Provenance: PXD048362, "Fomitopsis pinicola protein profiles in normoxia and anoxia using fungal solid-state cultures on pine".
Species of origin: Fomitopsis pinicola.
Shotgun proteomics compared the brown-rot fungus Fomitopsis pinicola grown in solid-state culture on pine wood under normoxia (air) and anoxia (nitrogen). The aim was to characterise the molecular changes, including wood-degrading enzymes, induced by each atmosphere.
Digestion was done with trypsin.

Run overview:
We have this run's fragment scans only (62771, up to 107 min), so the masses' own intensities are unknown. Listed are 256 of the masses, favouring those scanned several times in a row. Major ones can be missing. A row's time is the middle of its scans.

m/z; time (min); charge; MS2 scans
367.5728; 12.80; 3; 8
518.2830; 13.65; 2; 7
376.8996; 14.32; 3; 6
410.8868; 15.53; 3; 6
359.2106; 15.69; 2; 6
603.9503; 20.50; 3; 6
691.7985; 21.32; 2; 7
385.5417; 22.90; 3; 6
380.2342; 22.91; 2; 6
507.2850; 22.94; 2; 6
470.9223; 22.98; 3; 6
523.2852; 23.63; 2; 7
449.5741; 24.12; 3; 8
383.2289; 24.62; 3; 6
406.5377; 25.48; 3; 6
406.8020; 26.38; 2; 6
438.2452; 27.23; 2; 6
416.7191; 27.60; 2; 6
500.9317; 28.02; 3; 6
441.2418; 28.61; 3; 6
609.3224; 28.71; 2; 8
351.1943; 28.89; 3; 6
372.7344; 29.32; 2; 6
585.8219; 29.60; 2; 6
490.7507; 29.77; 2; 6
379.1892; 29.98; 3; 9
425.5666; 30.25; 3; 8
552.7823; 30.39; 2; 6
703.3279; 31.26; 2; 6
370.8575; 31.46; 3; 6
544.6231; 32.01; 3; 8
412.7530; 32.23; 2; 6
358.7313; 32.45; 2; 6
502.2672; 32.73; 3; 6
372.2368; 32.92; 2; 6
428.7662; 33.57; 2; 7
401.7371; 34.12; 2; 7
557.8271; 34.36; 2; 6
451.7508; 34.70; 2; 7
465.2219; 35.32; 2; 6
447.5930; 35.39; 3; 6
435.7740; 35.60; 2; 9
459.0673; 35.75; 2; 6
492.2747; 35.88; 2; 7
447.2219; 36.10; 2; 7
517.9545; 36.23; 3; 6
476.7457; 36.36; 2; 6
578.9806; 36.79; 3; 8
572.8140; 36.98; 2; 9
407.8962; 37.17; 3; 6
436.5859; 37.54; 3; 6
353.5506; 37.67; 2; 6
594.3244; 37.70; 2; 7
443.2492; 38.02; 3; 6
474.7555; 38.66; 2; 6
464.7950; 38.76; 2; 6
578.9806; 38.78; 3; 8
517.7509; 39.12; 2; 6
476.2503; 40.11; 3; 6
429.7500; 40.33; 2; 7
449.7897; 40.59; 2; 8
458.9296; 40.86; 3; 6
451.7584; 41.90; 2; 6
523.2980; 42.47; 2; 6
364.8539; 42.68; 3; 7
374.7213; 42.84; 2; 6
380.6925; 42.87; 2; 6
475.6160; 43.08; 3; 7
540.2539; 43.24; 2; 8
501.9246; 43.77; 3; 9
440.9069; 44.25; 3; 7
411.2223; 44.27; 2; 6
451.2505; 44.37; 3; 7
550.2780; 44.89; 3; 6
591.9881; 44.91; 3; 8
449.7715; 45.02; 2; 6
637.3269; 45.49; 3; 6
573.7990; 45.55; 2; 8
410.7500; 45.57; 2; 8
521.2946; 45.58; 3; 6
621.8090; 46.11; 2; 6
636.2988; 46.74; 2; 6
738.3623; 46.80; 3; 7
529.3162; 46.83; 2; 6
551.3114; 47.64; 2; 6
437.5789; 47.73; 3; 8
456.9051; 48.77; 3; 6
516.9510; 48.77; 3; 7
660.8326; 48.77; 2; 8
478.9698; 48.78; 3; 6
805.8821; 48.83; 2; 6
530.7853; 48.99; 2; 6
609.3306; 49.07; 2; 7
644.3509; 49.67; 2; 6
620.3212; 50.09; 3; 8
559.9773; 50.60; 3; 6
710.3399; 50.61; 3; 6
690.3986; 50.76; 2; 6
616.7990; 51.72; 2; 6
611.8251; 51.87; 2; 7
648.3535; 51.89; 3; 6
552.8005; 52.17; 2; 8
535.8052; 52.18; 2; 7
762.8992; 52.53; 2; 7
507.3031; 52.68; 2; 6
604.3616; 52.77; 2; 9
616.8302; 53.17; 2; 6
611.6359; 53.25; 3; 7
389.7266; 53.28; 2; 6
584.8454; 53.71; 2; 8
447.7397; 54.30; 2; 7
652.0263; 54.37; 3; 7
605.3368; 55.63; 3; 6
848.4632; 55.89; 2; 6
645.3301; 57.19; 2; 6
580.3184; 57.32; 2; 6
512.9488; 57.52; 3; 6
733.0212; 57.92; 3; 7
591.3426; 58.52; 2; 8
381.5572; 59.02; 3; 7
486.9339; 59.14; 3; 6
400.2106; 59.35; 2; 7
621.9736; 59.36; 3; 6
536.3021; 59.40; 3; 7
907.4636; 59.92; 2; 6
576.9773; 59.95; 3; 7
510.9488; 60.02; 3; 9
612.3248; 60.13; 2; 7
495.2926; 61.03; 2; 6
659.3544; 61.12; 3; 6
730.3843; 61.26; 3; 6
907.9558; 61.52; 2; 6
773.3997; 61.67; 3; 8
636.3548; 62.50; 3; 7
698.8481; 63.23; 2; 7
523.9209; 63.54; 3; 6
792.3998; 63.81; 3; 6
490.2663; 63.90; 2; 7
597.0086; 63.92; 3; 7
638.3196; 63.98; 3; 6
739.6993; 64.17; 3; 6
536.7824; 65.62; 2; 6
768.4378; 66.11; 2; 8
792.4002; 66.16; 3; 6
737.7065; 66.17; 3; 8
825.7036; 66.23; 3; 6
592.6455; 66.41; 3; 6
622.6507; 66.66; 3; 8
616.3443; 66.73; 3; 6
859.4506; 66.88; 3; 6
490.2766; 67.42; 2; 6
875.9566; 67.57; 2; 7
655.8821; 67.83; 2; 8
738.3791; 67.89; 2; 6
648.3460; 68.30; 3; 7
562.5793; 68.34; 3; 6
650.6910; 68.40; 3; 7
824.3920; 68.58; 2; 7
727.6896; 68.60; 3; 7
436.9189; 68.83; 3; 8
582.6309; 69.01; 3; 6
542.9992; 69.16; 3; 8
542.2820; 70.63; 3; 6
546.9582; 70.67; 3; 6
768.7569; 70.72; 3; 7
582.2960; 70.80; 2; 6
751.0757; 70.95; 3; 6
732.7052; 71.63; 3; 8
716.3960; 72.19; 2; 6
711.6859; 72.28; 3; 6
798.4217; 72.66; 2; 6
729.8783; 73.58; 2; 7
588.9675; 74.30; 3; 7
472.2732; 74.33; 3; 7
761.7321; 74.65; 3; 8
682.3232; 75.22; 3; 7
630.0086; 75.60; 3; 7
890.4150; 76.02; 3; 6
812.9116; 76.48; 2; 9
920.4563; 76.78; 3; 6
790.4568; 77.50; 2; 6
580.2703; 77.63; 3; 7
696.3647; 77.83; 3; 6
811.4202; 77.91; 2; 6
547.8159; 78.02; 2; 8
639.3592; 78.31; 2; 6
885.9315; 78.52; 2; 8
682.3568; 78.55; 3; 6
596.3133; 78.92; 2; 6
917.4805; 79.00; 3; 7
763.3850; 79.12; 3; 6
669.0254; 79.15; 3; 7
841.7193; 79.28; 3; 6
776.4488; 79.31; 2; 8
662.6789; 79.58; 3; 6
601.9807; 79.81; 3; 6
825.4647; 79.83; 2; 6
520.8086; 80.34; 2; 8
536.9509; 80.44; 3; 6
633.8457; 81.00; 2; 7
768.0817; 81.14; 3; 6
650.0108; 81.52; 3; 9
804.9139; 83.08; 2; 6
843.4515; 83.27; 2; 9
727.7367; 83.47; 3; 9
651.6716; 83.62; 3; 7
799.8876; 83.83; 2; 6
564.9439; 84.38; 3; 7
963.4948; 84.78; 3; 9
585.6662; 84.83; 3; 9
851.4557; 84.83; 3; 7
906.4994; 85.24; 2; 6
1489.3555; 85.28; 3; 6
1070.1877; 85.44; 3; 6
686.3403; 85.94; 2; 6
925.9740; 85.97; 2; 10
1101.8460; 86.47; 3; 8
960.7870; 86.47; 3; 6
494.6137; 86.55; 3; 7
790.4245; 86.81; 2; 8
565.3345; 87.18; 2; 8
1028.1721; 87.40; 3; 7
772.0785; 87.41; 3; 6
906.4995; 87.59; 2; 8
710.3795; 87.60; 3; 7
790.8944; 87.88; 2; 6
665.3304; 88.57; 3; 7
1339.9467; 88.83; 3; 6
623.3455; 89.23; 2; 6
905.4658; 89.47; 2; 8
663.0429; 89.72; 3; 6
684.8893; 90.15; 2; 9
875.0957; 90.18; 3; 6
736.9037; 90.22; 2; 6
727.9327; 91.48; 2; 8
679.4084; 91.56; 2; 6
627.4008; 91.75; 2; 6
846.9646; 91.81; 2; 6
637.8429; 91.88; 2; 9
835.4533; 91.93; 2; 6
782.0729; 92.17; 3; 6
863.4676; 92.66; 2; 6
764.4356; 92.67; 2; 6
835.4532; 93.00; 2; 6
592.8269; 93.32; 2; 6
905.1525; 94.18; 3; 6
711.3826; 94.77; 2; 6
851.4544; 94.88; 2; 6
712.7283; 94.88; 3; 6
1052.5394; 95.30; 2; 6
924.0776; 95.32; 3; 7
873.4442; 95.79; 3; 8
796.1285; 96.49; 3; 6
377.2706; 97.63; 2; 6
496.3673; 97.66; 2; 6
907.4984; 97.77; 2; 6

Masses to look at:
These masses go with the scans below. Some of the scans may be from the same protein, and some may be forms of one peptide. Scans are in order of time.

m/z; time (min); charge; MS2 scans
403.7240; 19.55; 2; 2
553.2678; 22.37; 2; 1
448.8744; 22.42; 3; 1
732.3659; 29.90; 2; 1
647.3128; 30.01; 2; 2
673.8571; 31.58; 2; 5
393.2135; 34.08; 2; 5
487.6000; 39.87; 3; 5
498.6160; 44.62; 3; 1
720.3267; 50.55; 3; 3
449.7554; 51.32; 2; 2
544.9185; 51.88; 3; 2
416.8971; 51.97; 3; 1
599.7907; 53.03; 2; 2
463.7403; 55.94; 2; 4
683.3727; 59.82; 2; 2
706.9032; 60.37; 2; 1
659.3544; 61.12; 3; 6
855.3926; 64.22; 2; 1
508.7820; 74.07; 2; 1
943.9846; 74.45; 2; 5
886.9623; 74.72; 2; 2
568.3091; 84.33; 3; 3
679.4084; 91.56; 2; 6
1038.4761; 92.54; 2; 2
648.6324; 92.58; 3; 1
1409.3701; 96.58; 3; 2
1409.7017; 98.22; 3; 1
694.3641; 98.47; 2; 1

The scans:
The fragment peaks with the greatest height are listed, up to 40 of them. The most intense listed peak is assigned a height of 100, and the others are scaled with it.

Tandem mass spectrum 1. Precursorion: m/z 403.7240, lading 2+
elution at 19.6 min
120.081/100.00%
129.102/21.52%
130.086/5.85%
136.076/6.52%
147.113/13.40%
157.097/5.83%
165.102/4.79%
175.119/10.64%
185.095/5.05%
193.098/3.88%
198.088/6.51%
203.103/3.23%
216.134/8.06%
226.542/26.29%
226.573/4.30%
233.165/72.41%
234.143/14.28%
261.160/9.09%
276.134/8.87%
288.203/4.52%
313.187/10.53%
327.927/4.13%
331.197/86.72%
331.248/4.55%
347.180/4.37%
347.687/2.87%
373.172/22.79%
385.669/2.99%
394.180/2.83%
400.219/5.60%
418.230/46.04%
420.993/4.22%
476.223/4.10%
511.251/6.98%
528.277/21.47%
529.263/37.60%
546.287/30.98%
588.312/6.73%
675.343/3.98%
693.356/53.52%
Suggested sequence: LFQSPSK (prob. 0.99)
Source protein: Alcohol dehydrogenase iron-type/glycerol dehydrogenase GldA domain-containing protein (FOMPIDRAFT_1024639, S8FJF4, Fomitopsis schrenkii)
Ion assignments: immonium F = 120.08, y3+ = 331.20, a2+ = 233.17, y6+ = 693.36, y4+ = 418.23, y5-NH3+ = 529.26, y5+ = 546.29, y1-H2O+ = 129.10, y5-H2O+ = 528.28, y2+ = 234.14, y1+ = 147.11, y3-H2O+ = 313.19, b2+ = 261.16, int(FQ) = 276.13, y2-H2O+ = 216.13, y1-NH3+ = 130.09, y4-H2O+ = 400.22, y6++ = 347.18, y6-H2O+ = 675.34

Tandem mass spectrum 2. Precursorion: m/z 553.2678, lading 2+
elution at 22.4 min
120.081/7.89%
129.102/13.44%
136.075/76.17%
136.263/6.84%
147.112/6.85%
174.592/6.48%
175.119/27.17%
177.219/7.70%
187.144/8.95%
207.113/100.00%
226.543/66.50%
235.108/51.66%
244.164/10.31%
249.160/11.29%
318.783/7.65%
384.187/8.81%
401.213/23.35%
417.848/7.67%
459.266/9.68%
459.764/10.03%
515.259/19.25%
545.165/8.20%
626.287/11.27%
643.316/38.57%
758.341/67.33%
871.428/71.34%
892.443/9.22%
Suggested sequence: AYLDQNPER (prob. 0.99)
Source protein: Prolyl endopeptidase (FOMPIDRAFT_1035541, S8EF69, Fomitopsis schrenkii)
Ion assignments: a2+ = 207.11, immonium Y = 136.08, y7+ = 871.43, y6+ = 758.34, b2+ = 235.11, y5+ = 643.32, y1+ = 175.12, y3+ = 401.21, y4+ = 515.26, y5-NH3+ = 626.29, y3-NH3+ = 384.19

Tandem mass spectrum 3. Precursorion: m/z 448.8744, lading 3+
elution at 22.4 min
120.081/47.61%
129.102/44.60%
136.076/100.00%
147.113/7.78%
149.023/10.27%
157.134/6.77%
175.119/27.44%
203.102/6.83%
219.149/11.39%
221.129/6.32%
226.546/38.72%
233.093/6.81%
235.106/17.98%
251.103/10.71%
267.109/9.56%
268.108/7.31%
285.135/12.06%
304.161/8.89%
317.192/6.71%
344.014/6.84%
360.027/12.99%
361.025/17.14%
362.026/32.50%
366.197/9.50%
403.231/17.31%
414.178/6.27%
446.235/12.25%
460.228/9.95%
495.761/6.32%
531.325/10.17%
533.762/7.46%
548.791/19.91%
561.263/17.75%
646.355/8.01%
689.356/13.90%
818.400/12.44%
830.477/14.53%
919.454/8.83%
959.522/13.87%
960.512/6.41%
Suggested sequence: YDFTEKDEAAR (prob. 0.99)
Source protein: Prolyl endopeptidase (FOMPIDRAFT_1035541, S8EF69, Fomitopsis schrenkii)
Ion assignments: immonium Y = 136.08, immonium F = 120.08, y1+ = 175.12, y5+ = 561.26, y6+ = 689.36, y7+ = 818.40, y4+ = 446.24, a2+ = 251.10, y8++ = 460.23, y8+ = 919.45, y9++ = 533.76, y3+ = 317.19
Probable second peptide in the scan: VFHEALDKVER [z=3] - y2+ = 304.16, y3+ = 403.23, y4+ = 531.33, y5+ = 646.36, y7+ = 830.48

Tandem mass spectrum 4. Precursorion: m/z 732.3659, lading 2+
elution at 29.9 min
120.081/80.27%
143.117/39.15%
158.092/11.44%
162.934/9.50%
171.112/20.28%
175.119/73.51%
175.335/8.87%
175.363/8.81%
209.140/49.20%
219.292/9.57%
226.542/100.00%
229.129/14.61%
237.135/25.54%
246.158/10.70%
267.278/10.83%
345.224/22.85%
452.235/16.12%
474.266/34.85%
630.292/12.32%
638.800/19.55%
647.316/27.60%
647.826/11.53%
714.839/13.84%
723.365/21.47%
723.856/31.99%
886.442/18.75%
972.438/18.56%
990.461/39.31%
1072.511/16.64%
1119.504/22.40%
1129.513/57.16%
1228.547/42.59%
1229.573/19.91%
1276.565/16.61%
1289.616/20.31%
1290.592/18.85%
Suggested sequence: GIFGGEASRDEVAR (prob. 0.90)
Source protein: Alcohol dehydrogenase iron-type/glycerol dehydrogenase GldA domain-containing protein (FOMPIDRAFT_1024639, S8FJF4, Fomitopsis schrenkii)
Ion assignments: immonium F = 120.08, y1+ = 175.12, y11-NH3+ = 1129.51, b10+ = 990.46, a2+ = 143.12, y4+ = 474.27, prec-NH3++ = 723.86, y12++ = 647.32, y3+ = 345.22, b11+ = 1119.50, prec-H2O++ = 723.37, b13+ = 1289.62, b2+ = 171.11, y12-NH3++ = 638.80, y8-NH3+ = 886.44, y8++ = 452.24, y2-NH3+ = 229.13, y1-NH3+ = 158.09, y2+ = 246.16

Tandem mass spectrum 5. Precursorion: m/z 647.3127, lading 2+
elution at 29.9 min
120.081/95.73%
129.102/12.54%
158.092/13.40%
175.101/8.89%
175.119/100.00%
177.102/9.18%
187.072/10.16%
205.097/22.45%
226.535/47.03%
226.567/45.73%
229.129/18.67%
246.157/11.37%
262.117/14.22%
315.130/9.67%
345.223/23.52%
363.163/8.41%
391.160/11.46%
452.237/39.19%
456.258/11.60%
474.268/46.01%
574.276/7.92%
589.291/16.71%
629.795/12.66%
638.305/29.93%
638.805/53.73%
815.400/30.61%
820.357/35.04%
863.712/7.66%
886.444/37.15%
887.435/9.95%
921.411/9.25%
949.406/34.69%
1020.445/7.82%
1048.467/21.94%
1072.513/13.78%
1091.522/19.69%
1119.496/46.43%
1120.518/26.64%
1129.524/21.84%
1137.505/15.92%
Compared with scan 4, this peptide measures about 170.11 Da lighter. The peaks in common include that scan's y1+, y2+, y3+, y4+ and y8++. Shifted by that mass: scan 4's b10+ to 820.36 (b8+ here), b11+ to 949.41 (b9+ here), b13+ to 1119.50 (b11+ here).
Suggested sequence: FGGEASRDEVAR (prob. 0.99)
Source protein: Alcohol dehydrogenase iron-type/glycerol dehydrogenase GldA domain-containing protein (FOMPIDRAFT_1024639, S8FJF4, Fomitopsis schrenkii)
Ion assignments: y1+ = 175.12, immonium F = 120.08, prec-NH3++ = 638.81, b11+ = 1119.50, y4+ = 474.27, y8++ = 452.24, y8-NH3+ = 886.44, b8+ = 820.36, b9+ = 949.41, y7-NH3+ = 815.40, prec-H2O++ = 638.31, y3+ = 345.22, b2+ = 205.10, b10+ = 1048.47, y11-NH3+ = 1129.52, y2-NH3+ = 229.13, y5+ = 589.29, b3+ = 262.12, y10-NH3+ = 1072.51, y1-NH3+ = 158.09, y4-H2O+ = 456.26, b4+ = 391.16, y2+ = 246.16, int(GE) = 187.07, int(GGEA) = 315.13, a2+ = 177.10, a4+ = 363.16

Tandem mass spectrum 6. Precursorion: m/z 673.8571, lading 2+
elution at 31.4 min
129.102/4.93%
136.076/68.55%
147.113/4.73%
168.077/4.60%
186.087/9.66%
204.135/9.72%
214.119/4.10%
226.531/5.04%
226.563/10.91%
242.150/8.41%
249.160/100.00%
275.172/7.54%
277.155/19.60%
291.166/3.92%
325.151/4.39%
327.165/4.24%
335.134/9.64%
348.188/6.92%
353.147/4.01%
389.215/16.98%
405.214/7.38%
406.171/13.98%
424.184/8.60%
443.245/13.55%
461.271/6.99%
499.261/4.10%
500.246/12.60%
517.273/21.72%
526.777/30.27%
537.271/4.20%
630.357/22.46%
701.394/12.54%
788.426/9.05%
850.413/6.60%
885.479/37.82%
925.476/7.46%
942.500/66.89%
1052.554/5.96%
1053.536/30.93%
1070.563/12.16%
Suggested sequence: YIQGPSAIQNAGK (prob. 0.99)
Source protein: Alcohol dehydrogenase iron-type/glycerol dehydrogenase GldA domain-containing protein (FOMPIDRAFT_1024639, S8FJF4, Fomitopsis schrenkii)
Ion assignments: a2+ = 249.16, immonium Y = 136.08, y10+ = 942.50, y9+ = 885.48, y11-NH3+ = 1053.54, y11-H2O++ = 526.78, y6+ = 630.36, y5+ = 517.27, b2+ = 277.16, y4+ = 389.22, y9++ = 443.25, y5-NH3+ = 500.25, y7+ = 701.39, y11+ = 1070.56, y2+ = 204.14, int(QG) = 186.09, y8+ = 788.43, int(IQ) = 242.15, y3+ = 275.17, y10-NH3+ = 925.48, b3+ = 405.21, y11-H2O+ = 1052.55, y1-H2O+ = 129.10, y1+ = 147.11

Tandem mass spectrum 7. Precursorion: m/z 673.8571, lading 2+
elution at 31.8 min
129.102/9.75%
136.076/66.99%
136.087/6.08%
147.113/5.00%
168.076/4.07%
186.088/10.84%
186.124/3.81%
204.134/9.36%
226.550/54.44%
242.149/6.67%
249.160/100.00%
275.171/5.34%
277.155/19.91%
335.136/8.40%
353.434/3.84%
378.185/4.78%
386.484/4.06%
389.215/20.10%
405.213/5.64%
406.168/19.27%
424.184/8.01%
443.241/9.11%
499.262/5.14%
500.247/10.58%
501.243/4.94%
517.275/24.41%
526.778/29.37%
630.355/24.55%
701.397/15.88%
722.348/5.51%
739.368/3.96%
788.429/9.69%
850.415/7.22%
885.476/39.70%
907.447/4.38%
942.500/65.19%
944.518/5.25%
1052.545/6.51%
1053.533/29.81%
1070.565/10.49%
The same precursor as scan 6 and at about the same time. Recurring here: that scan's y5+, y6+, y7+, y8+, y9+, y9++, y10+ and y11+.
Suggested sequence: YIQGPSAIQNAGK (prob. 0.99)
Source protein: Alcohol dehydrogenase iron-type/glycerol dehydrogenase GldA domain-containing protein (FOMPIDRAFT_1024639, S8FJF4, Fomitopsis schrenkii)
Ion assignments: a2+ = 249.16, immonium Y = 136.08, y10+ = 942.50, y9+ = 885.48, y11-NH3+ = 1053.53, y11-H2O++ = 526.78, y6+ = 630.36, y5+ = 517.28, y4+ = 389.22, b2+ = 277.16, y7+ = 701.40, int(QG) = 186.09, y5-NH3+ = 500.25, y11+ = 1070.57, y1-H2O+ = 129.10, y8+ = 788.43, y2+ = 204.13, y9++ = 443.24, int(IQ) = 242.15, y11-H2O+ = 1052.55, b3+ = 405.21, y3+ = 275.17, y1+ = 147.11, y2-H2O+ = 186.12

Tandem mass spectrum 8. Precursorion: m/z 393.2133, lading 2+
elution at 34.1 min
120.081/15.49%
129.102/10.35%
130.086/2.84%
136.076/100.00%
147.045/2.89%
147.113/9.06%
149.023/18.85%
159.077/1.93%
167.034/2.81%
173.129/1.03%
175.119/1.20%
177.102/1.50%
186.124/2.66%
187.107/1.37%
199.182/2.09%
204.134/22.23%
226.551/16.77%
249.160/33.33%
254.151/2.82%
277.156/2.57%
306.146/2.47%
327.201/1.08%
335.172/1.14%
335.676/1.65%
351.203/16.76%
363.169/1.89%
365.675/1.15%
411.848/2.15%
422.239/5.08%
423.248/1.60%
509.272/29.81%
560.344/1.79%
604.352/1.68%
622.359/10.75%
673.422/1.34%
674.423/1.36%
Suggested sequence: YLSAFGK (prob. 0.99)
Source protein: Alcohol dehydrogenase iron-type/glycerol dehydrogenase GldA domain-containing protein (FOMPIDRAFT_1024639, S8FJF4, Fomitopsis schrenkii)
Ion assignments: immonium Y = 136.08, a2+ = 249.16, y5+ = 509.27, y2+ = 204.13, y3+ = 351.20, immonium F = 120.08, y6+ = 622.36, y1-H2O+ = 129.10, y1+ = 147.11, y4+ = 422.24, y1-NH3+ = 130.09, y2-H2O+ = 186.12, b2+ = 277.16, int(SAF) = 306.15, int(SA) = 159.08, int(SAFG) = 363.17, y2-NH3+ = 187.11

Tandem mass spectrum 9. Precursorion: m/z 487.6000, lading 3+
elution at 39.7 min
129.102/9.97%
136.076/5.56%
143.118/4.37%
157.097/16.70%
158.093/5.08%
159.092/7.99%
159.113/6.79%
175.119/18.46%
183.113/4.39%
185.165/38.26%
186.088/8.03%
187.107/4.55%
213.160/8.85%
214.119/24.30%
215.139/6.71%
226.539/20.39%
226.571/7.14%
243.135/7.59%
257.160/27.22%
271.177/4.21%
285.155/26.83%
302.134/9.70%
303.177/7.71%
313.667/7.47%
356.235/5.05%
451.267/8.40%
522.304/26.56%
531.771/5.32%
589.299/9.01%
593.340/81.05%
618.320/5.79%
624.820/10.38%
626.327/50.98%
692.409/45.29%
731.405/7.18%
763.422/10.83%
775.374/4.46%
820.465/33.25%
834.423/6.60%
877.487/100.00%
Suggested sequence: LVSVDLAHPPEQR (prob. 0.99)
Source protein: Prolyl endopeptidase (FOMPIDRAFT_1035541, S8EF69, Fomitopsis schrenkii)
Ion assignments: y5+ = 626.33, a2+ = 185.17, y1+ = 175.12, y11++ = 624.82, int(SVD) = 302.13, b2+ = 213.16, y2+ = 303.18, y5++ = 313.67, y7+ = 834.42, y9++ = 531.77, y1-NH3+ = 158.09

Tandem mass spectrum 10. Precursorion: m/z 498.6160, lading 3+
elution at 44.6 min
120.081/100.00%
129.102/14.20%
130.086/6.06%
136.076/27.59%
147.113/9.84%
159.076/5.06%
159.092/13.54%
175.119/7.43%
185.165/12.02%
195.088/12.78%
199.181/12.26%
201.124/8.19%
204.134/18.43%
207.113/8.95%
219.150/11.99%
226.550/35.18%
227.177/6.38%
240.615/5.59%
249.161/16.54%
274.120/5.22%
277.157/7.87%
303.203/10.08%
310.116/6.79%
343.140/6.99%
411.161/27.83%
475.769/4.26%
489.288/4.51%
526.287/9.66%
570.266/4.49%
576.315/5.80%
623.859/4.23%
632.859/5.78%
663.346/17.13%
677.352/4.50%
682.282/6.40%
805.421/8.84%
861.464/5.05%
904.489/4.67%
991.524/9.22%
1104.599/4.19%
Suggested sequence: YLILSVSQDTARK (prob. 0.99)
Source protein: Prolyl endopeptidase (FOMPIDRAFT_1035541, S8EF69, Fomitopsis schrenkii)
Ion assignments: immonium Y = 136.08, a2+ = 249.16, y1-H2O+ = 129.10, y1+ = 147.11, y9+ = 991.52, y7+ = 805.42, b2+ = 277.16, y1-NH3+ = 130.09, y8+ = 904.49, y10+ = 1104.60
Probable second peptide in the scan: GHDTPSSFSSWVGK [z=3] - b2+ = 195.09, y2+ = 204.13, y3+ = 303.20, b3+ = 310.12, y4+ = 489.29, y5+ = 576.32, y6+ = 663.35, b7+ = 682.28

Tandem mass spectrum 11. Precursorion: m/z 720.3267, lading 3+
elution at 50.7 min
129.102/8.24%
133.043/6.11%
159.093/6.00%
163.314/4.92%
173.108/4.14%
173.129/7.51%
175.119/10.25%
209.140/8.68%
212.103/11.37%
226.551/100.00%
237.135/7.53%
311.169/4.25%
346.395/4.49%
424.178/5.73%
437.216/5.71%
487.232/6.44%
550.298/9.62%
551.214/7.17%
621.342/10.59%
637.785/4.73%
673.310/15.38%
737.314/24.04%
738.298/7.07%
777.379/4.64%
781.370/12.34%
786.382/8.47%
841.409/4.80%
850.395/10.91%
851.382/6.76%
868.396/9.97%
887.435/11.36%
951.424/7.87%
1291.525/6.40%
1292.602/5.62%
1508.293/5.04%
Suggested sequence: HVAELAC(+57.02)SPNETIWNM(+15.99)DR (prob. 0.99)
Source protein: Alcohol dehydrogenase iron-type/glycerol dehydrogenase GldA domain-containing protein (FOMPIDRAFT_1024639, S8FJF4, Fomitopsis schrenkii)
Ion assignments: y5+ = 737.31, y5-CH4SO+ = 673.31, b7+ = 781.37, y7-CH4SO+ = 887.44, y6+ = 850.40, b6+ = 621.34, y1+ = 175.12, b8+ = 868.40, b5+ = 550.30, a2+ = 209.14, y7+ = 951.42, b2+ = 237.14, y4+ = 551.21, immonium C(cam) = 133.04, immonium W = 159.09, b4+ = 437.22, y10-NH3++ = 637.79, b6++ = 311.17

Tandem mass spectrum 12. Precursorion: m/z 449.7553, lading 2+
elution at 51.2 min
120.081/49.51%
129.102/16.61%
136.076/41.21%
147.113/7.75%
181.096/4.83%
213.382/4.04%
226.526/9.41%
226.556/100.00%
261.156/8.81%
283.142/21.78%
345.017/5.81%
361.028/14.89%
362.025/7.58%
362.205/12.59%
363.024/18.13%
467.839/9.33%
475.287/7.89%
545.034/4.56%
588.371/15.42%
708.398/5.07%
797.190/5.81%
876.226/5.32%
Suggested sequence: FYLLTNK (prob. 0.99)
Source protein: Prolyl endopeptidase (FOMPIDRAFT_1035541, S8EF69, Fomitopsis schrenkii)
Ion assignments: immonium F = 120.08, immonium Y = 136.08, a2+ = 283.14, y1-H2O+ = 129.10, y5+ = 588.37, y3+ = 362.21, y2+ = 261.16, y4+ = 475.29, y1+ = 147.11

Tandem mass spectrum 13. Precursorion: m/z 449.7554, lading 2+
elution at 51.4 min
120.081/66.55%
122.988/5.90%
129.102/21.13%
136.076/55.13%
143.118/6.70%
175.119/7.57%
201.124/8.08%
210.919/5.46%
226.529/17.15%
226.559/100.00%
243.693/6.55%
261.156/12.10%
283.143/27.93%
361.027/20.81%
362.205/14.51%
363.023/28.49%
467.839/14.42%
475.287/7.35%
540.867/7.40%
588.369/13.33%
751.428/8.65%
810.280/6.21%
The same precursor as scan 12 and at about the same time. The peaks in common include that scan's y2+, y3+, y4+ and y5+.
Suggested sequence: FYLLTNK (prob. 0.99)
Source protein: Prolyl endopeptidase (FOMPIDRAFT_1035541, S8EF69, Fomitopsis schrenkii)
Ion assignments: immonium F = 120.08, immonium Y = 136.08, a2+ = 283.14, y1-H2O+ = 129.10, y3+ = 362.21, y5+ = 588.37, y2+ = 261.16, y6+ = 751.43, y4+ = 475.29

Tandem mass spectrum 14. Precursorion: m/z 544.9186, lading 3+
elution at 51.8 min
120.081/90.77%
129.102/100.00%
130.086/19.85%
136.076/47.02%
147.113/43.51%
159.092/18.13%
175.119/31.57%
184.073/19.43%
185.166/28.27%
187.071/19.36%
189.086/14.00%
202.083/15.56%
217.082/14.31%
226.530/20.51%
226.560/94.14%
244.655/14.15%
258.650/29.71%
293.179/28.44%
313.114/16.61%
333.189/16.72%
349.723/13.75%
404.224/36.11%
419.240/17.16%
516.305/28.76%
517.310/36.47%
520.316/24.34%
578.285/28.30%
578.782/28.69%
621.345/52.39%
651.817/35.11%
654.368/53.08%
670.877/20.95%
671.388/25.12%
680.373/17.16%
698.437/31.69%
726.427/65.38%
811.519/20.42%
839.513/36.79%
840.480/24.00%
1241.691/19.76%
Suggested sequence: GGSEFGEEWHLAGTR (prob. 0.99)
Source protein: Prolyl endopeptidase (FOMPIDRAFT_1035541, S8EF69, Fomitopsis schrenkii)
Ion assignments: immonium F = 120.08, y6+ = 654.37, y5+ = 517.31, y4+ = 404.22, y11++ = 651.82, y1+ = 175.12, y10++ 13C = 578.78, y10++ = 578.29, b3-H2O+ = 184.07, immonium W = 159.09, y3+ = 333.19, b4-H2O+ = 313.11, b3+ = 202.08

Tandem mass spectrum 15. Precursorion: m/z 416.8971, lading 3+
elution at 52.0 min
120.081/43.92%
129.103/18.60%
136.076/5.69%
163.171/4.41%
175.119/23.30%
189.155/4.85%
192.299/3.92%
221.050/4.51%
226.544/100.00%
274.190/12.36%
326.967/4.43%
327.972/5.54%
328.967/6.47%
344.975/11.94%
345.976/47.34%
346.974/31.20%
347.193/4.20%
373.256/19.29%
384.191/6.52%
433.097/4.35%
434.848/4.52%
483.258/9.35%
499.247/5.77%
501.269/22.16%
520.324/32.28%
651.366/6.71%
Suggested sequence: DGTKVPMFVVR (prob. 0.99)
Source protein: Prolyl endopeptidase (FOMPIDRAFT_1035541, S8EF69, Fomitopsis schrenkii)
Ion assignments: immonium F = 120.08, y4+ = 520.32, y1+ = 175.12, b5+ = 501.27, y3+ = 373.26, y2+ = 274.19, b5-H2O+ = 483.26, y5+ = 651.37, b4-H2O+ = 384.19

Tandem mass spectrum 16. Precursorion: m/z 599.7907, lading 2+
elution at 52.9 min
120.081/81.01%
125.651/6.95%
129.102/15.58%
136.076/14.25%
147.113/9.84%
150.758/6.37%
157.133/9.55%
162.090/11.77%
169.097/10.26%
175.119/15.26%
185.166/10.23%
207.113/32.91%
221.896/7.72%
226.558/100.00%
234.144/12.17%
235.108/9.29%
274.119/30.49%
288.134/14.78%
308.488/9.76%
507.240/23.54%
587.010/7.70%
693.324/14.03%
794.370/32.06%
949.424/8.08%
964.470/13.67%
Suggested sequence: FSGITWSADSK (prob. 0.99)
Source protein: Prolyl endopeptidase (FOMPIDRAFT_1035541, S8EF69, Fomitopsis schrenkii)
Ion assignments: immonium F = 120.08, a2+ = 207.11, y7+ = 794.37, b3-H2O+ = 274.12, y5+ = 507.24, y1-H2O+ = 129.10, int(TW) = 288.13, y6+ = 693.32, y9+ = 964.47, y2+ = 234.14, y1+ = 147.11, b2+ = 235.11

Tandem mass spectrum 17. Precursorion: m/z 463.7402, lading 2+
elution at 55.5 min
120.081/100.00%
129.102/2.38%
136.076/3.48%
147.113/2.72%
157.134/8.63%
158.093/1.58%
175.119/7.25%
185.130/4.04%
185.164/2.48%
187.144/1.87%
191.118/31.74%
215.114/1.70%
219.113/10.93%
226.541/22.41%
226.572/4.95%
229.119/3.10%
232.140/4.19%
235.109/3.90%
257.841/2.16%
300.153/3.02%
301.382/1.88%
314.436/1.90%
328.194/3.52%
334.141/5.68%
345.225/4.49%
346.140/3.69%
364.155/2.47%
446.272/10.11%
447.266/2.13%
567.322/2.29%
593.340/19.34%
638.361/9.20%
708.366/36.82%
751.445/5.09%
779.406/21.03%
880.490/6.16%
Suggested sequence: FADFTIGR (prob. 0.99)
Source protein: Prolyl endopeptidase (FOMPIDRAFT_1035541, S8EF69, Fomitopsis schrenkii)
Ion assignments: immonium F = 120.08, y6+ = 708.37, a2+ = 191.12, y7+ = 779.41, y5+ = 593.34, b2+ = 219.11, y4+ = 446.27, y1+ = 175.12, b3+ = 334.14, y3+ = 345.23, y2+ = 232.14, y3-NH3+ = 328.19, y2-NH3+ = 215.11, y1-NH3+ = 158.09

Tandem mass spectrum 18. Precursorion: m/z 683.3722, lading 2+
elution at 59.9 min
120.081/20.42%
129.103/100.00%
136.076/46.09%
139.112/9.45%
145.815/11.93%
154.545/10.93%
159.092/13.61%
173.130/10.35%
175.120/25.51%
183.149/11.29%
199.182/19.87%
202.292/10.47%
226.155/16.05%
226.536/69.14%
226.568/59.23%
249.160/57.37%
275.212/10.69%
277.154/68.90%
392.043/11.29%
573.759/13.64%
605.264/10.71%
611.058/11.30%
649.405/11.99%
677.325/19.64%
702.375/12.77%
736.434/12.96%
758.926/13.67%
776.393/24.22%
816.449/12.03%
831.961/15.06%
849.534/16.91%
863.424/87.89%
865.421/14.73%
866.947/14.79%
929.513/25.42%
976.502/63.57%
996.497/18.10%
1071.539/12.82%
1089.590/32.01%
Against scan 10, this peptide measures about 128.10 Da lighter. The peaks in common include scan 10's b2+. Moved by the same mass: scan 10's y7+ to 677.33 (y6+ here), y8+ to 776.39 (y7+ here), y9+ to 863.42 (y8+ here), y10+ to 976.50 (y9+ here).
Suggested sequence: YLILSVSQDTAR (prob. 0.99)
Source protein: Prolyl endopeptidase (FOMPIDRAFT_1035541, S8EF69, Fomitopsis schrenkii)
Ion assignments: y8+ = 863.42, b2+ = 277.15, y9+ = 976.50, a2+ = 249.16, immonium Y = 136.08, y10+ = 1089.59, y1+ = 175.12, y7+ = 776.39, y6+ = 677.33

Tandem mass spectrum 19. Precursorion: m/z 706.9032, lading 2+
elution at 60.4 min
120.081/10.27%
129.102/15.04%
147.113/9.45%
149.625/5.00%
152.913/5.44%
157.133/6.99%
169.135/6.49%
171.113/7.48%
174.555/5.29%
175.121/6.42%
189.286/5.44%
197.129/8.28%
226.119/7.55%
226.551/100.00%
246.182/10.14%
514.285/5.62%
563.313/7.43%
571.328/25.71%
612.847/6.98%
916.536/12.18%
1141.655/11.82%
Suggested sequence: IGTPQSEDILIVK (prob. 0.90)
Source protein: Prolyl endopeptidase (FOMPIDRAFT_1035541, S8EF69, Fomitopsis schrenkii)
Ion assignments: y10++ = 571.33, y1-H2O+ = 129.10, y8+ = 916.54, y10+ = 1141.66, y2+ = 246.18, y1+ = 147.11, b2+ = 171.11, y11-H2O++ = 612.85, y9-NH3++ = 514.29

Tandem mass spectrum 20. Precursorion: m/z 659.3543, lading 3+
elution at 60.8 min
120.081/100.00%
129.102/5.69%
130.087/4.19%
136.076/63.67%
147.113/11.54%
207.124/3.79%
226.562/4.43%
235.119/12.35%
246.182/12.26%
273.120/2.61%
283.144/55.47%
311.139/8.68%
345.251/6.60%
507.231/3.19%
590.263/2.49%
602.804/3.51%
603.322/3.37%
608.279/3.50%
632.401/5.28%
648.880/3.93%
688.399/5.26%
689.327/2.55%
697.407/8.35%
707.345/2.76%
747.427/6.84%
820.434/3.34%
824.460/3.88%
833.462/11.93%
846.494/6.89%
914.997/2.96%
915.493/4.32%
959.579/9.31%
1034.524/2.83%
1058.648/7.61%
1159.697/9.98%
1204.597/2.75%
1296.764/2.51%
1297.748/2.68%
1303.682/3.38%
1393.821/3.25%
Suggested sequence: FYSANPHTVLVDTSVVVK (prob. 0.99)
Source protein: Alcohol dehydrogenase iron-type/glycerol dehydrogenase GldA domain-containing protein (FOMPIDRAFT_1024639, S8FJF4, Fomitopsis schrenkii)
Ion assignments: immonium F = 120.08, immonium Y = 136.08, a2+ = 283.14, int(PH) = 235.12, y2+ = 246.18, y16++ = 833.46, y1+ = 147.11, y11+ = 1159.70, y9+ = 959.58, b2+ = 311.14, y13++ = 697.41, y10+ = 1058.65, y8+ = 846.49, y7+ = 747.43, y3+ = 345.25, y1-H2O+ = 129.10, y6+ = 632.40, y13-H2O++ = 688.40, y17++ 13C = 915.49, y1-NH3+ = 130.09, y12++ = 648.88, y16-H2O++ = 824.46, int(PH-CO) = 207.12, y13+ = 1393.82, y17++ = 915.00, int(SAN) = 273.12, y12+ = 1296.76

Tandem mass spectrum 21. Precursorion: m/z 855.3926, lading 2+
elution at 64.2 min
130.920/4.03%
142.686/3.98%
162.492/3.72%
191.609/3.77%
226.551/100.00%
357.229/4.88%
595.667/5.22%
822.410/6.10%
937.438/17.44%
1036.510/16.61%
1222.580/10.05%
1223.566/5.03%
Suggested sequence: ETEQWVDAQEAFTR (prob. 0.90)
Source protein: Prolyl endopeptidase (FOMPIDRAFT_1035541, S8EF69, Fomitopsis schrenkii)
Ion assignments: y8+ = 937.44, y9+ = 1036.51, y10+ = 1222.58, y7+ = 822.41

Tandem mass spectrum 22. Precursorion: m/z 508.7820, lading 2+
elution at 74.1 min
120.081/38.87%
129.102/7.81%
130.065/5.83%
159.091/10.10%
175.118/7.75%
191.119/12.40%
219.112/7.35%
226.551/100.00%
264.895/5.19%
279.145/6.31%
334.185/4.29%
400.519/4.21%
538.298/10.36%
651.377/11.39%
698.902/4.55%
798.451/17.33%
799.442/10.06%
Suggested sequence: AFFISYIR (prob. 0.99)
Source protein: Cytoplasmic protein (FOMPIDRAFT_1117985, S8EHG4, Fomitopsis schrenkii)
Ion assignments: immonium F = 120.08, y6+ = 798.45, a2+ = 191.12, y5+ = 651.38, y4+ = 538.30, y1+ = 175.12, b2+ = 219.11

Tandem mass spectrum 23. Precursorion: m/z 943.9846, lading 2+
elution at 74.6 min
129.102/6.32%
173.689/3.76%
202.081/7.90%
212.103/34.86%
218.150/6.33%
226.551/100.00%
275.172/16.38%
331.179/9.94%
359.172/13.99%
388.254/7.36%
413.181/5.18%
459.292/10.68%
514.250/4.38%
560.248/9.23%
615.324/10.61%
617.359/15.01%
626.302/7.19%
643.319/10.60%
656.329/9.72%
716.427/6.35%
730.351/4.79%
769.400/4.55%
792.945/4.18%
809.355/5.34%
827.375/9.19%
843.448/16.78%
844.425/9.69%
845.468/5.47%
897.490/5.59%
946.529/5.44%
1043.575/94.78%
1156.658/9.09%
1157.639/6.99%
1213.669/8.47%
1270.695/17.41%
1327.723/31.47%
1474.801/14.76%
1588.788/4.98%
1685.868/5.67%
Suggested sequence: NSPNFGGGLPTEVSAAIGAK (prob. 0.99)
Source protein: Alcohol dehydrogenase iron-type/glycerol dehydrogenase GldA domain-containing protein (FOMPIDRAFT_1024639, S8FJF4, Fomitopsis schrenkii)
Ion assignments: y11+ = 1043.58, int(PN) = 212.10, y15+ = 1327.72, y14+ = 1270.70, y18++ = 843.45, y3+ = 275.17, y7+ = 617.36, y16+ = 1474.80, int(PNF) = 359.17, y5+ = 459.29, b5+ = 560.25, b9-NH3+ = 827.38, y12+ = 1156.66, y13+ = 1213.67, b2+ = 202.08, y4+ = 388.25, y8+ = 716.43, y2+ = 218.15, y1-H2O+ = 129.10, y18+ = 1685.87, y9+ = 845.47, y10+ = 946.53, b4+ = 413.18, int(PTEVS) = 514.25

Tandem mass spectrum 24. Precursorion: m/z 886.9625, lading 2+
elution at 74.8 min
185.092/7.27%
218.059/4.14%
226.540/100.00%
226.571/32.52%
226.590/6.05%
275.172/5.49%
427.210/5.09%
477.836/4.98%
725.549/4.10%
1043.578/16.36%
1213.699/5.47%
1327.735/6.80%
Against scan 23, this peptide measures about 114.04 Da lighter. Recurring here: scan 23's y3+, y11+ and y15+.
Suggested sequence: SPNFGGGLPTEVSAAIGAK (prob. 0.90)
Source protein: Alcohol dehydrogenase iron-type/glycerol dehydrogenase GldA domain-containing protein (FOMPIDRAFT_1024639, S8FJF4, Fomitopsis schrenkii)
Ion assignments: y11+ = 1043.58, b2+ = 185.09, y15+ = 1327.74, y3+ = 275.17, y13+ = 1213.70

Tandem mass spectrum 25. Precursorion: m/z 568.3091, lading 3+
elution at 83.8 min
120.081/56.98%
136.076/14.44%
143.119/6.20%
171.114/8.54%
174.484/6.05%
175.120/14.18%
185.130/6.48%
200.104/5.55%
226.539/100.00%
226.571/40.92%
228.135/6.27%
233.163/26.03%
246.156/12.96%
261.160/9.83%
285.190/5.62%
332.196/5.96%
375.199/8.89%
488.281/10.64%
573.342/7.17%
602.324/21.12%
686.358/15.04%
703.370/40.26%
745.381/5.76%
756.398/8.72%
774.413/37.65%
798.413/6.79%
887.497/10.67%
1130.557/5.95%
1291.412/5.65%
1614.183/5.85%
Suggested sequence: FLAAGIGDALATNLEAR (prob. 0.99)
Source protein: Alcohol dehydrogenase iron-type/glycerol dehydrogenase GldA domain-containing protein (FOMPIDRAFT_1024639, S8FJF4, Fomitopsis schrenkii)
Ion assignments: immonium F = 120.08, y6+ = 703.37, y7+ = 774.41, a2+ = 233.16, y5+ = 602.32, y14++ = 686.36, y1+ = 175.12, y2+ = 246.16, y8+ = 887.50, y4+ = 488.28, b2+ = 261.16, y3+ = 375.20, y7-H2O+ = 756.40, int(GI) = 171.11, b6+ = 573.34, b9-H2O+ = 798.41, int(LA) = 185.13, int(NL) = 228.14, int(GI-CO) = 143.12, b3+ = 332.20, b8+ = 745.38, int(AAG) = 200.10

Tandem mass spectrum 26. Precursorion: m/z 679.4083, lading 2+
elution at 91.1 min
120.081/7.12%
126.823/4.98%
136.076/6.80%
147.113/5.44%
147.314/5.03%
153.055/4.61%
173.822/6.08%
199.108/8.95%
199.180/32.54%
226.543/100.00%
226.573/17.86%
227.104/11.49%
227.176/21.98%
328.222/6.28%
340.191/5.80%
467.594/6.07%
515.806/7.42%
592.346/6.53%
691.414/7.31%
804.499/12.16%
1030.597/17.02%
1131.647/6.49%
Suggested sequence: LITPEIVFNAIK (prob. 0.99)
Source protein: Alcohol dehydrogenase iron-type/glycerol dehydrogenase GldA domain-containing protein (FOMPIDRAFT_1024639, S8FJF4, Fomitopsis schrenkii)
Ion assignments: a2+ = 199.18, b2+ = 227.18, y9+ = 1030.60, y7+ = 804.50, int(PE) = 227.10, int(TP) = 199.11, y9++ = 515.81, y6+ = 691.41, immonium F = 120.08, y5+ = 592.35, y10+ = 1131.65, b3+ = 328.22, y1+ = 147.11

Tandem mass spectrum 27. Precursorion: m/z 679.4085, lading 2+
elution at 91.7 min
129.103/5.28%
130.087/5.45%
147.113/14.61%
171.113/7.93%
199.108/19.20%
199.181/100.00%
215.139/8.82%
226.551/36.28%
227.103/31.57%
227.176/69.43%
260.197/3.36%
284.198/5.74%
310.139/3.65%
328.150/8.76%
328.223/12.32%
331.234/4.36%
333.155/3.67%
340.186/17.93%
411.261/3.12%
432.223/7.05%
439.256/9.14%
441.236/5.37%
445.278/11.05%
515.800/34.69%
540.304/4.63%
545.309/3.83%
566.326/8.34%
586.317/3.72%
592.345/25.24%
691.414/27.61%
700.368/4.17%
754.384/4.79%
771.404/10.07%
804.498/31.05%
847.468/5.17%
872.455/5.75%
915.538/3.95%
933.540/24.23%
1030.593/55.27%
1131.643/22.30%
The same precursor as scan 26. Recurring here: scan 26's b3+, y1+, y5+, y6+, y7+, y9+, y9++ and y10+.
Suggested sequence: LITPEIVFNAIK (prob. 0.99)
Source protein: Alcohol dehydrogenase iron-type/glycerol dehydrogenase GldA domain-containing protein (FOMPIDRAFT_1024639, S8FJF4, Fomitopsis schrenkii)
Ion assignments: a2+ = 199.18, b2+ = 227.18, y9+ = 1030.59, y9++ = 515.80, int(PE) = 227.10, y7+ = 804.50, y6+ = 691.41, y5+ = 592.35, y8+ = 933.54, y10+ = 1131.64, int(TP) = 199.11, int(PEI) = 340.19, y1+ = 147.11, b3+ = 328.22, y4+ = 445.28, int(PEIV) = 439.26, int(IT) = 215.14, int(TPE) = 328.15, y10++ = 566.33, int(TP-CO) = 171.11, int(VFNA) = 432.22, y1-NH3+ = 130.09, int(ITPE) = 441.24, y1-H2O+ = 129.10, y3+ = 331.23, int(PEIVFN) = 700.37, y8-H2O+ = 915.54, int(FNA) = 333.16, int(TPE-H2O) = 310.14, y2+ = 260.20

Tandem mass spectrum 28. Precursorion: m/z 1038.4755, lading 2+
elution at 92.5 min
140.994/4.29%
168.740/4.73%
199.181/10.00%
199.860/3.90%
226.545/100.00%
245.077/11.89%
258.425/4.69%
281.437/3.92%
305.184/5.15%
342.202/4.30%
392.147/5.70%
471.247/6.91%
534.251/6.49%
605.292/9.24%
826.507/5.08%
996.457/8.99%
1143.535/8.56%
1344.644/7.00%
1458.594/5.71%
Suggested sequence: LIDEFDAEFDYIANDGTK (prob. 0.90)
Source protein: Prolyl endopeptidase (FOMPIDRAFT_1035541, S8EF69, Fomitopsis schrenkii)
Ion assignments: a2+ = 199.18, y6+ = 605.29, y9+ = 996.46, y10+ = 1143.54, b4+ = 471.25, y5+ = 534.25, int(DEF) = 392.15, y3+ = 305.18, b3+ = 342.20

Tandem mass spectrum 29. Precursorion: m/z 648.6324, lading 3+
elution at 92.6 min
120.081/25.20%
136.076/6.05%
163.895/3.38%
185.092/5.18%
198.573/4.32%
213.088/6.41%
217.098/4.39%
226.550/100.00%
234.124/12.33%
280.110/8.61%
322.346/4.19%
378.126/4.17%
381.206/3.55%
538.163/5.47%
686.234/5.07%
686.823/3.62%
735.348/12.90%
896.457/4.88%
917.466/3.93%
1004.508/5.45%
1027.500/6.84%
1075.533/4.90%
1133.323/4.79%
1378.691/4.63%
Suggested sequence: C(+57.02)FDDFIAASEYLVEHK (prob. 0.90)
Source protein: Prolyl endopeptidase (FOMPIDRAFT_1035541, S8EF69, Fomitopsis schrenkii)
Ion assignments: immonium F = 120.08, a2+ = 280.11, immonium Y = 136.08, b4+ = 538.16, y8+ = 1004.51, y9+ = 1075.53, y7+ = 917.47

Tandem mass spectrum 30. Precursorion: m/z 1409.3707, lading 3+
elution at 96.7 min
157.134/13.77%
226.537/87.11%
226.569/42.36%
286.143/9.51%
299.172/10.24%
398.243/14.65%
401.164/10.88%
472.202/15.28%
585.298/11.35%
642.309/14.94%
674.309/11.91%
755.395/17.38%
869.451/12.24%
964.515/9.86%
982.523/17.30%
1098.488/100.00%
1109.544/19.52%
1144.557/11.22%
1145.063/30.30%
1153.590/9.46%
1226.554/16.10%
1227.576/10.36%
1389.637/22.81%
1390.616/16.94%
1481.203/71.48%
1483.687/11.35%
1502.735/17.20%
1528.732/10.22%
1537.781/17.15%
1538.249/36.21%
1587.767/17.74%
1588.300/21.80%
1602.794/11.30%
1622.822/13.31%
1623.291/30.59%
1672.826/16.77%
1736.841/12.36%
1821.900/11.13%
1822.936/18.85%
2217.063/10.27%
Suggested sequence: AIADDVGLQVAVLPTTASTDAPC(+57.02)SALSVIYKPNGEFESYR (prob. 0.90)
Source protein: Alcohol dehydrogenase iron-type/glycerol dehydrogenase GldA domain-containing protein (FOMPIDRAFT_1024639, S8FJF4, Fomitopsis schrenkii)
Ion assignments: y9+ = 1098.49, y27++ = 1481.20, y11+ = 1389.64, b8+ = 755.40, b10+ = 982.52, y12+ = 1502.74, b7+ = 642.31, int(VGLQ) = 398.24, a2+ = 157.13, y30++ = 1622.82, b6+ = 585.30, y20++ = 1144.56, int(ADDV) = 401.16, y19+ = 2217.06, int(GLQ) = 299.17, y28-H2O++ = 1528.73, b10-H2O+ = 964.52

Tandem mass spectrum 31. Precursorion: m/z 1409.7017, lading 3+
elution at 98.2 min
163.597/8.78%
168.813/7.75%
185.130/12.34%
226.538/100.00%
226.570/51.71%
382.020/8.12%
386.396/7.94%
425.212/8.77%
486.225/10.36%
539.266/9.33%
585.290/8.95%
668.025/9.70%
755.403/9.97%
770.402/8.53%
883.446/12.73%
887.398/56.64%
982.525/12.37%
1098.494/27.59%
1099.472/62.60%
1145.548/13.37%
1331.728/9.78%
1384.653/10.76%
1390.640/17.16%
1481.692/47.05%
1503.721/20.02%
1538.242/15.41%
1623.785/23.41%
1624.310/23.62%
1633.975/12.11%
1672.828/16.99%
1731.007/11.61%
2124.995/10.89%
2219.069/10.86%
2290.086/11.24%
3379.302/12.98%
Compared with scan 30, this peptide measures about 0.99 Da heavier. The peaks in common include scan 30's b6+, b8+ and b10+. Shifted by that mass, divided by the ion's charge: that scan's y9+ to 1099.47, y11+ to 1390.64, y12+ to 1503.72, y27++ to 1481.69.
Suggested sequence: AIADDVGLQVAVLPTTASTDAPC(+57.02)SALSVIYKPN(+0.98)GEFESYR (prob. 0.90)
Source protein: Alcohol dehydrogenase iron-type/glycerol dehydrogenase GldA domain-containing protein (FOMPIDRAFT_1024639, S8FJF4, Fomitopsis schrenkii)
Ion assignments: y9+ = 1099.47, y7+ = 887.40, y27++ = 1481.69, y12+ = 1503.72, y11+ = 1390.64, y31++ = 1672.83, y28++ = 1538.24, b9+ = 883.45, b10+ = 982.53, b2+ = 185.13, b5+ = 486.23, b8+ = 755.40, b6+ = 585.29, y3+ = 425.21

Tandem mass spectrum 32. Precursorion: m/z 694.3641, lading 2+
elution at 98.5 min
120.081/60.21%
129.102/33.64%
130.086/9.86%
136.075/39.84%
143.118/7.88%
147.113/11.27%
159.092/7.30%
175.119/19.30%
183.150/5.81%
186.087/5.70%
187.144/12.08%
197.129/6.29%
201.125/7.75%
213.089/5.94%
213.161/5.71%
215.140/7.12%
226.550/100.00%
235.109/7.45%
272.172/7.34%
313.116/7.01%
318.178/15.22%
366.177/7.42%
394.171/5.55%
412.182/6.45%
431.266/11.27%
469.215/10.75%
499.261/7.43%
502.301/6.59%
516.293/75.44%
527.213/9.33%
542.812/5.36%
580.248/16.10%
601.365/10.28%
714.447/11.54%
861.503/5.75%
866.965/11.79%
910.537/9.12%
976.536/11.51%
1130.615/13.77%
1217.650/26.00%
Suggested sequence: (-17.03)-QNSVDFIVALGGGK (prob. 0.99)
Source protein: Alcohol dehydrogenase iron-type/glycerol dehydrogenase GldA domain-containing protein (FOMPIDRAFT_1024639, S8FJF4, Fomitopsis schrenkii)
Ion assignments: immonium F = 120.08, y1-H2O+ = 129.10, y4+ = 318.18, y8+ = 714.45, y10+ = 976.54, y1+ = 147.11, y5+ = 431.27, y7+ = 601.37, y1-NH3+ = 130.09, b5+ = 527.21, b3+ = 313.12, y6+ = 502.30, b4+ = 412.18, y9+ = 861.50, b4-H2O+ = 394.17

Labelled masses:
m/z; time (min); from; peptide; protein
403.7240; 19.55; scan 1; LFQSPSK; Alcohol dehydrogenase iron-type/glycerol dehydrogenase GldA domain-containing protein (S8FJF4)
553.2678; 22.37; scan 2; AYLDQNPER; Prolyl endopeptidase (S8EF69)
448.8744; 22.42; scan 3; YDFTEKDEAAR; Prolyl endopeptidase (S8EF69)
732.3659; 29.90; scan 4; GIFGGEASRDEVAR; Alcohol dehydrogenase iron-type/glycerol dehydrogenase GldA domain-containing protein (S8FJF4)
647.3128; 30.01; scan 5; FGGEASRDEVAR; Alcohol dehydrogenase iron-type/glycerol dehydrogenase GldA domain-containing protein (S8FJF4)
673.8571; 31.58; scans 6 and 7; YIQGPSAIQNAGK; Alcohol dehydrogenase iron-type/glycerol dehydrogenase GldA domain-containing protein (S8FJF4)
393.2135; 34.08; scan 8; YLSAFGK; Alcohol dehydrogenase iron-type/glycerol dehydrogenase GldA domain-containing protein (S8FJF4)
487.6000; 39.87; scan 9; LVSVDLAHPPEQR; Prolyl endopeptidase (S8EF69)
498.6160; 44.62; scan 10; YLILSVSQDTARK; Prolyl endopeptidase (S8EF69)
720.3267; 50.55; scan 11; HVAELAC(+57.02)SPNETIWNM(+15.99)DR; Alcohol dehydrogenase iron-type/glycerol dehydrogenase GldA domain-containing protein (S8FJF4)
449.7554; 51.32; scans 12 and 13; FYLLTNK; Prolyl endopeptidase (S8EF69)
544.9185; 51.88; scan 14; GGSEFGEEWHLAGTR; Prolyl endopeptidase (S8EF69)
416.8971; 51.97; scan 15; DGTKVPMFVVR; Prolyl endopeptidase (S8EF69)
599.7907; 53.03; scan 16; FSGITWSADSK; Prolyl endopeptidase (S8EF69)
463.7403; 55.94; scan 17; FADFTIGR; Prolyl endopeptidase (S8EF69)
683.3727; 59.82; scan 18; YLILSVSQDTAR; Prolyl endopeptidase (S8EF69)
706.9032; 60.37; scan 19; IGTPQSEDILIVK; Prolyl endopeptidase (S8EF69)
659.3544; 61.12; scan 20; FYSANPHTVLVDTSVVVK; Alcohol dehydrogenase iron-type/glycerol dehydrogenase GldA domain-containing protein (S8FJF4)
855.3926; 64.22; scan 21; ETEQWVDAQEAFTR; Prolyl endopeptidase (S8EF69)
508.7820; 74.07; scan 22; AFFISYIR; Cytoplasmic protein (S8EHG4)
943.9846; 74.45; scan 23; NSPNFGGGLPTEVSAAIGAK; Alcohol dehydrogenase iron-type/glycerol dehydrogenase GldA domain-containing protein (S8FJF4)
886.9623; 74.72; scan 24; SPNFGGGLPTEVSAAIGAK; Alcohol dehydrogenase iron-type/glycerol dehydrogenase GldA domain-containing protein (S8FJF4)
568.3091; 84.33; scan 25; FLAAGIGDALATNLEAR; Alcohol dehydrogenase iron-type/glycerol dehydrogenase GldA domain-containing protein (S8FJF4)
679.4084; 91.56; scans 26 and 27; LITPEIVFNAIK; Alcohol dehydrogenase iron-type/glycerol dehydrogenase GldA domain-containing protein (S8FJF4)
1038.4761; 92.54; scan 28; LIDEFDAEFDYIANDGTK; Prolyl endopeptidase (S8EF69)
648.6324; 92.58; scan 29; C(+57.02)FDDFIAASEYLVEHK; Prolyl endopeptidase (S8EF69)
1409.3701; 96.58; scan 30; AIADDVGLQVAVLPTTASTDAPC(+57.02)SALSVIYKPNGEFESYR; Alcohol dehydrogenase iron-type/glycerol dehydrogenase GldA domain-containing protein (S8FJF4)
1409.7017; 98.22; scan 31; AIADDVGLQVAVLPTTASTDAPC(+57.02)SALSVIYKPN(+0.98)GEFESYR; Alcohol dehydrogenase iron-type/glycerol dehydrogenase GldA domain-containing protein (S8FJF4)
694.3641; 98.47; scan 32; (-17.03)-QNSVDFIVALGGGK; Alcohol dehydrogenase iron-type/glycerol dehydrogenase GldA domain-containing protein (S8FJF4)

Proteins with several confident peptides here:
- Scans 1, 4, 5, 6, 7, 8, 11, 20, 23, 24, 25, 26, 27, 30, 31 and 32: 13 peptides of Alcohol dehydrogenase iron-type/glycerol dehydrogenase GldA domain-containing protein (FOMPIDRAFT_1024639, S8FJF4, Fomitopsis schrenkii). These scans cover residues 11-37, 69-82, 89-102, 109-166, 171-187, 191-210 and 331-360 of its 377 residues.
- Scans 2, 3, 9, 10, 12, 13, 14, 15, 16, 17, 18, 19, 21, 28 and 29: 14 peptides of Prolyl endopeptidase (FOMPIDRAFT_1035541, S8EF69, Fomitopsis schrenkii). These scans cover residues 47-69, 207-217, 255-267, 287-299, 321-345, 352-364, 449-459, 487-497, 547-561, 567-582 and 628-635 of its 746 residues.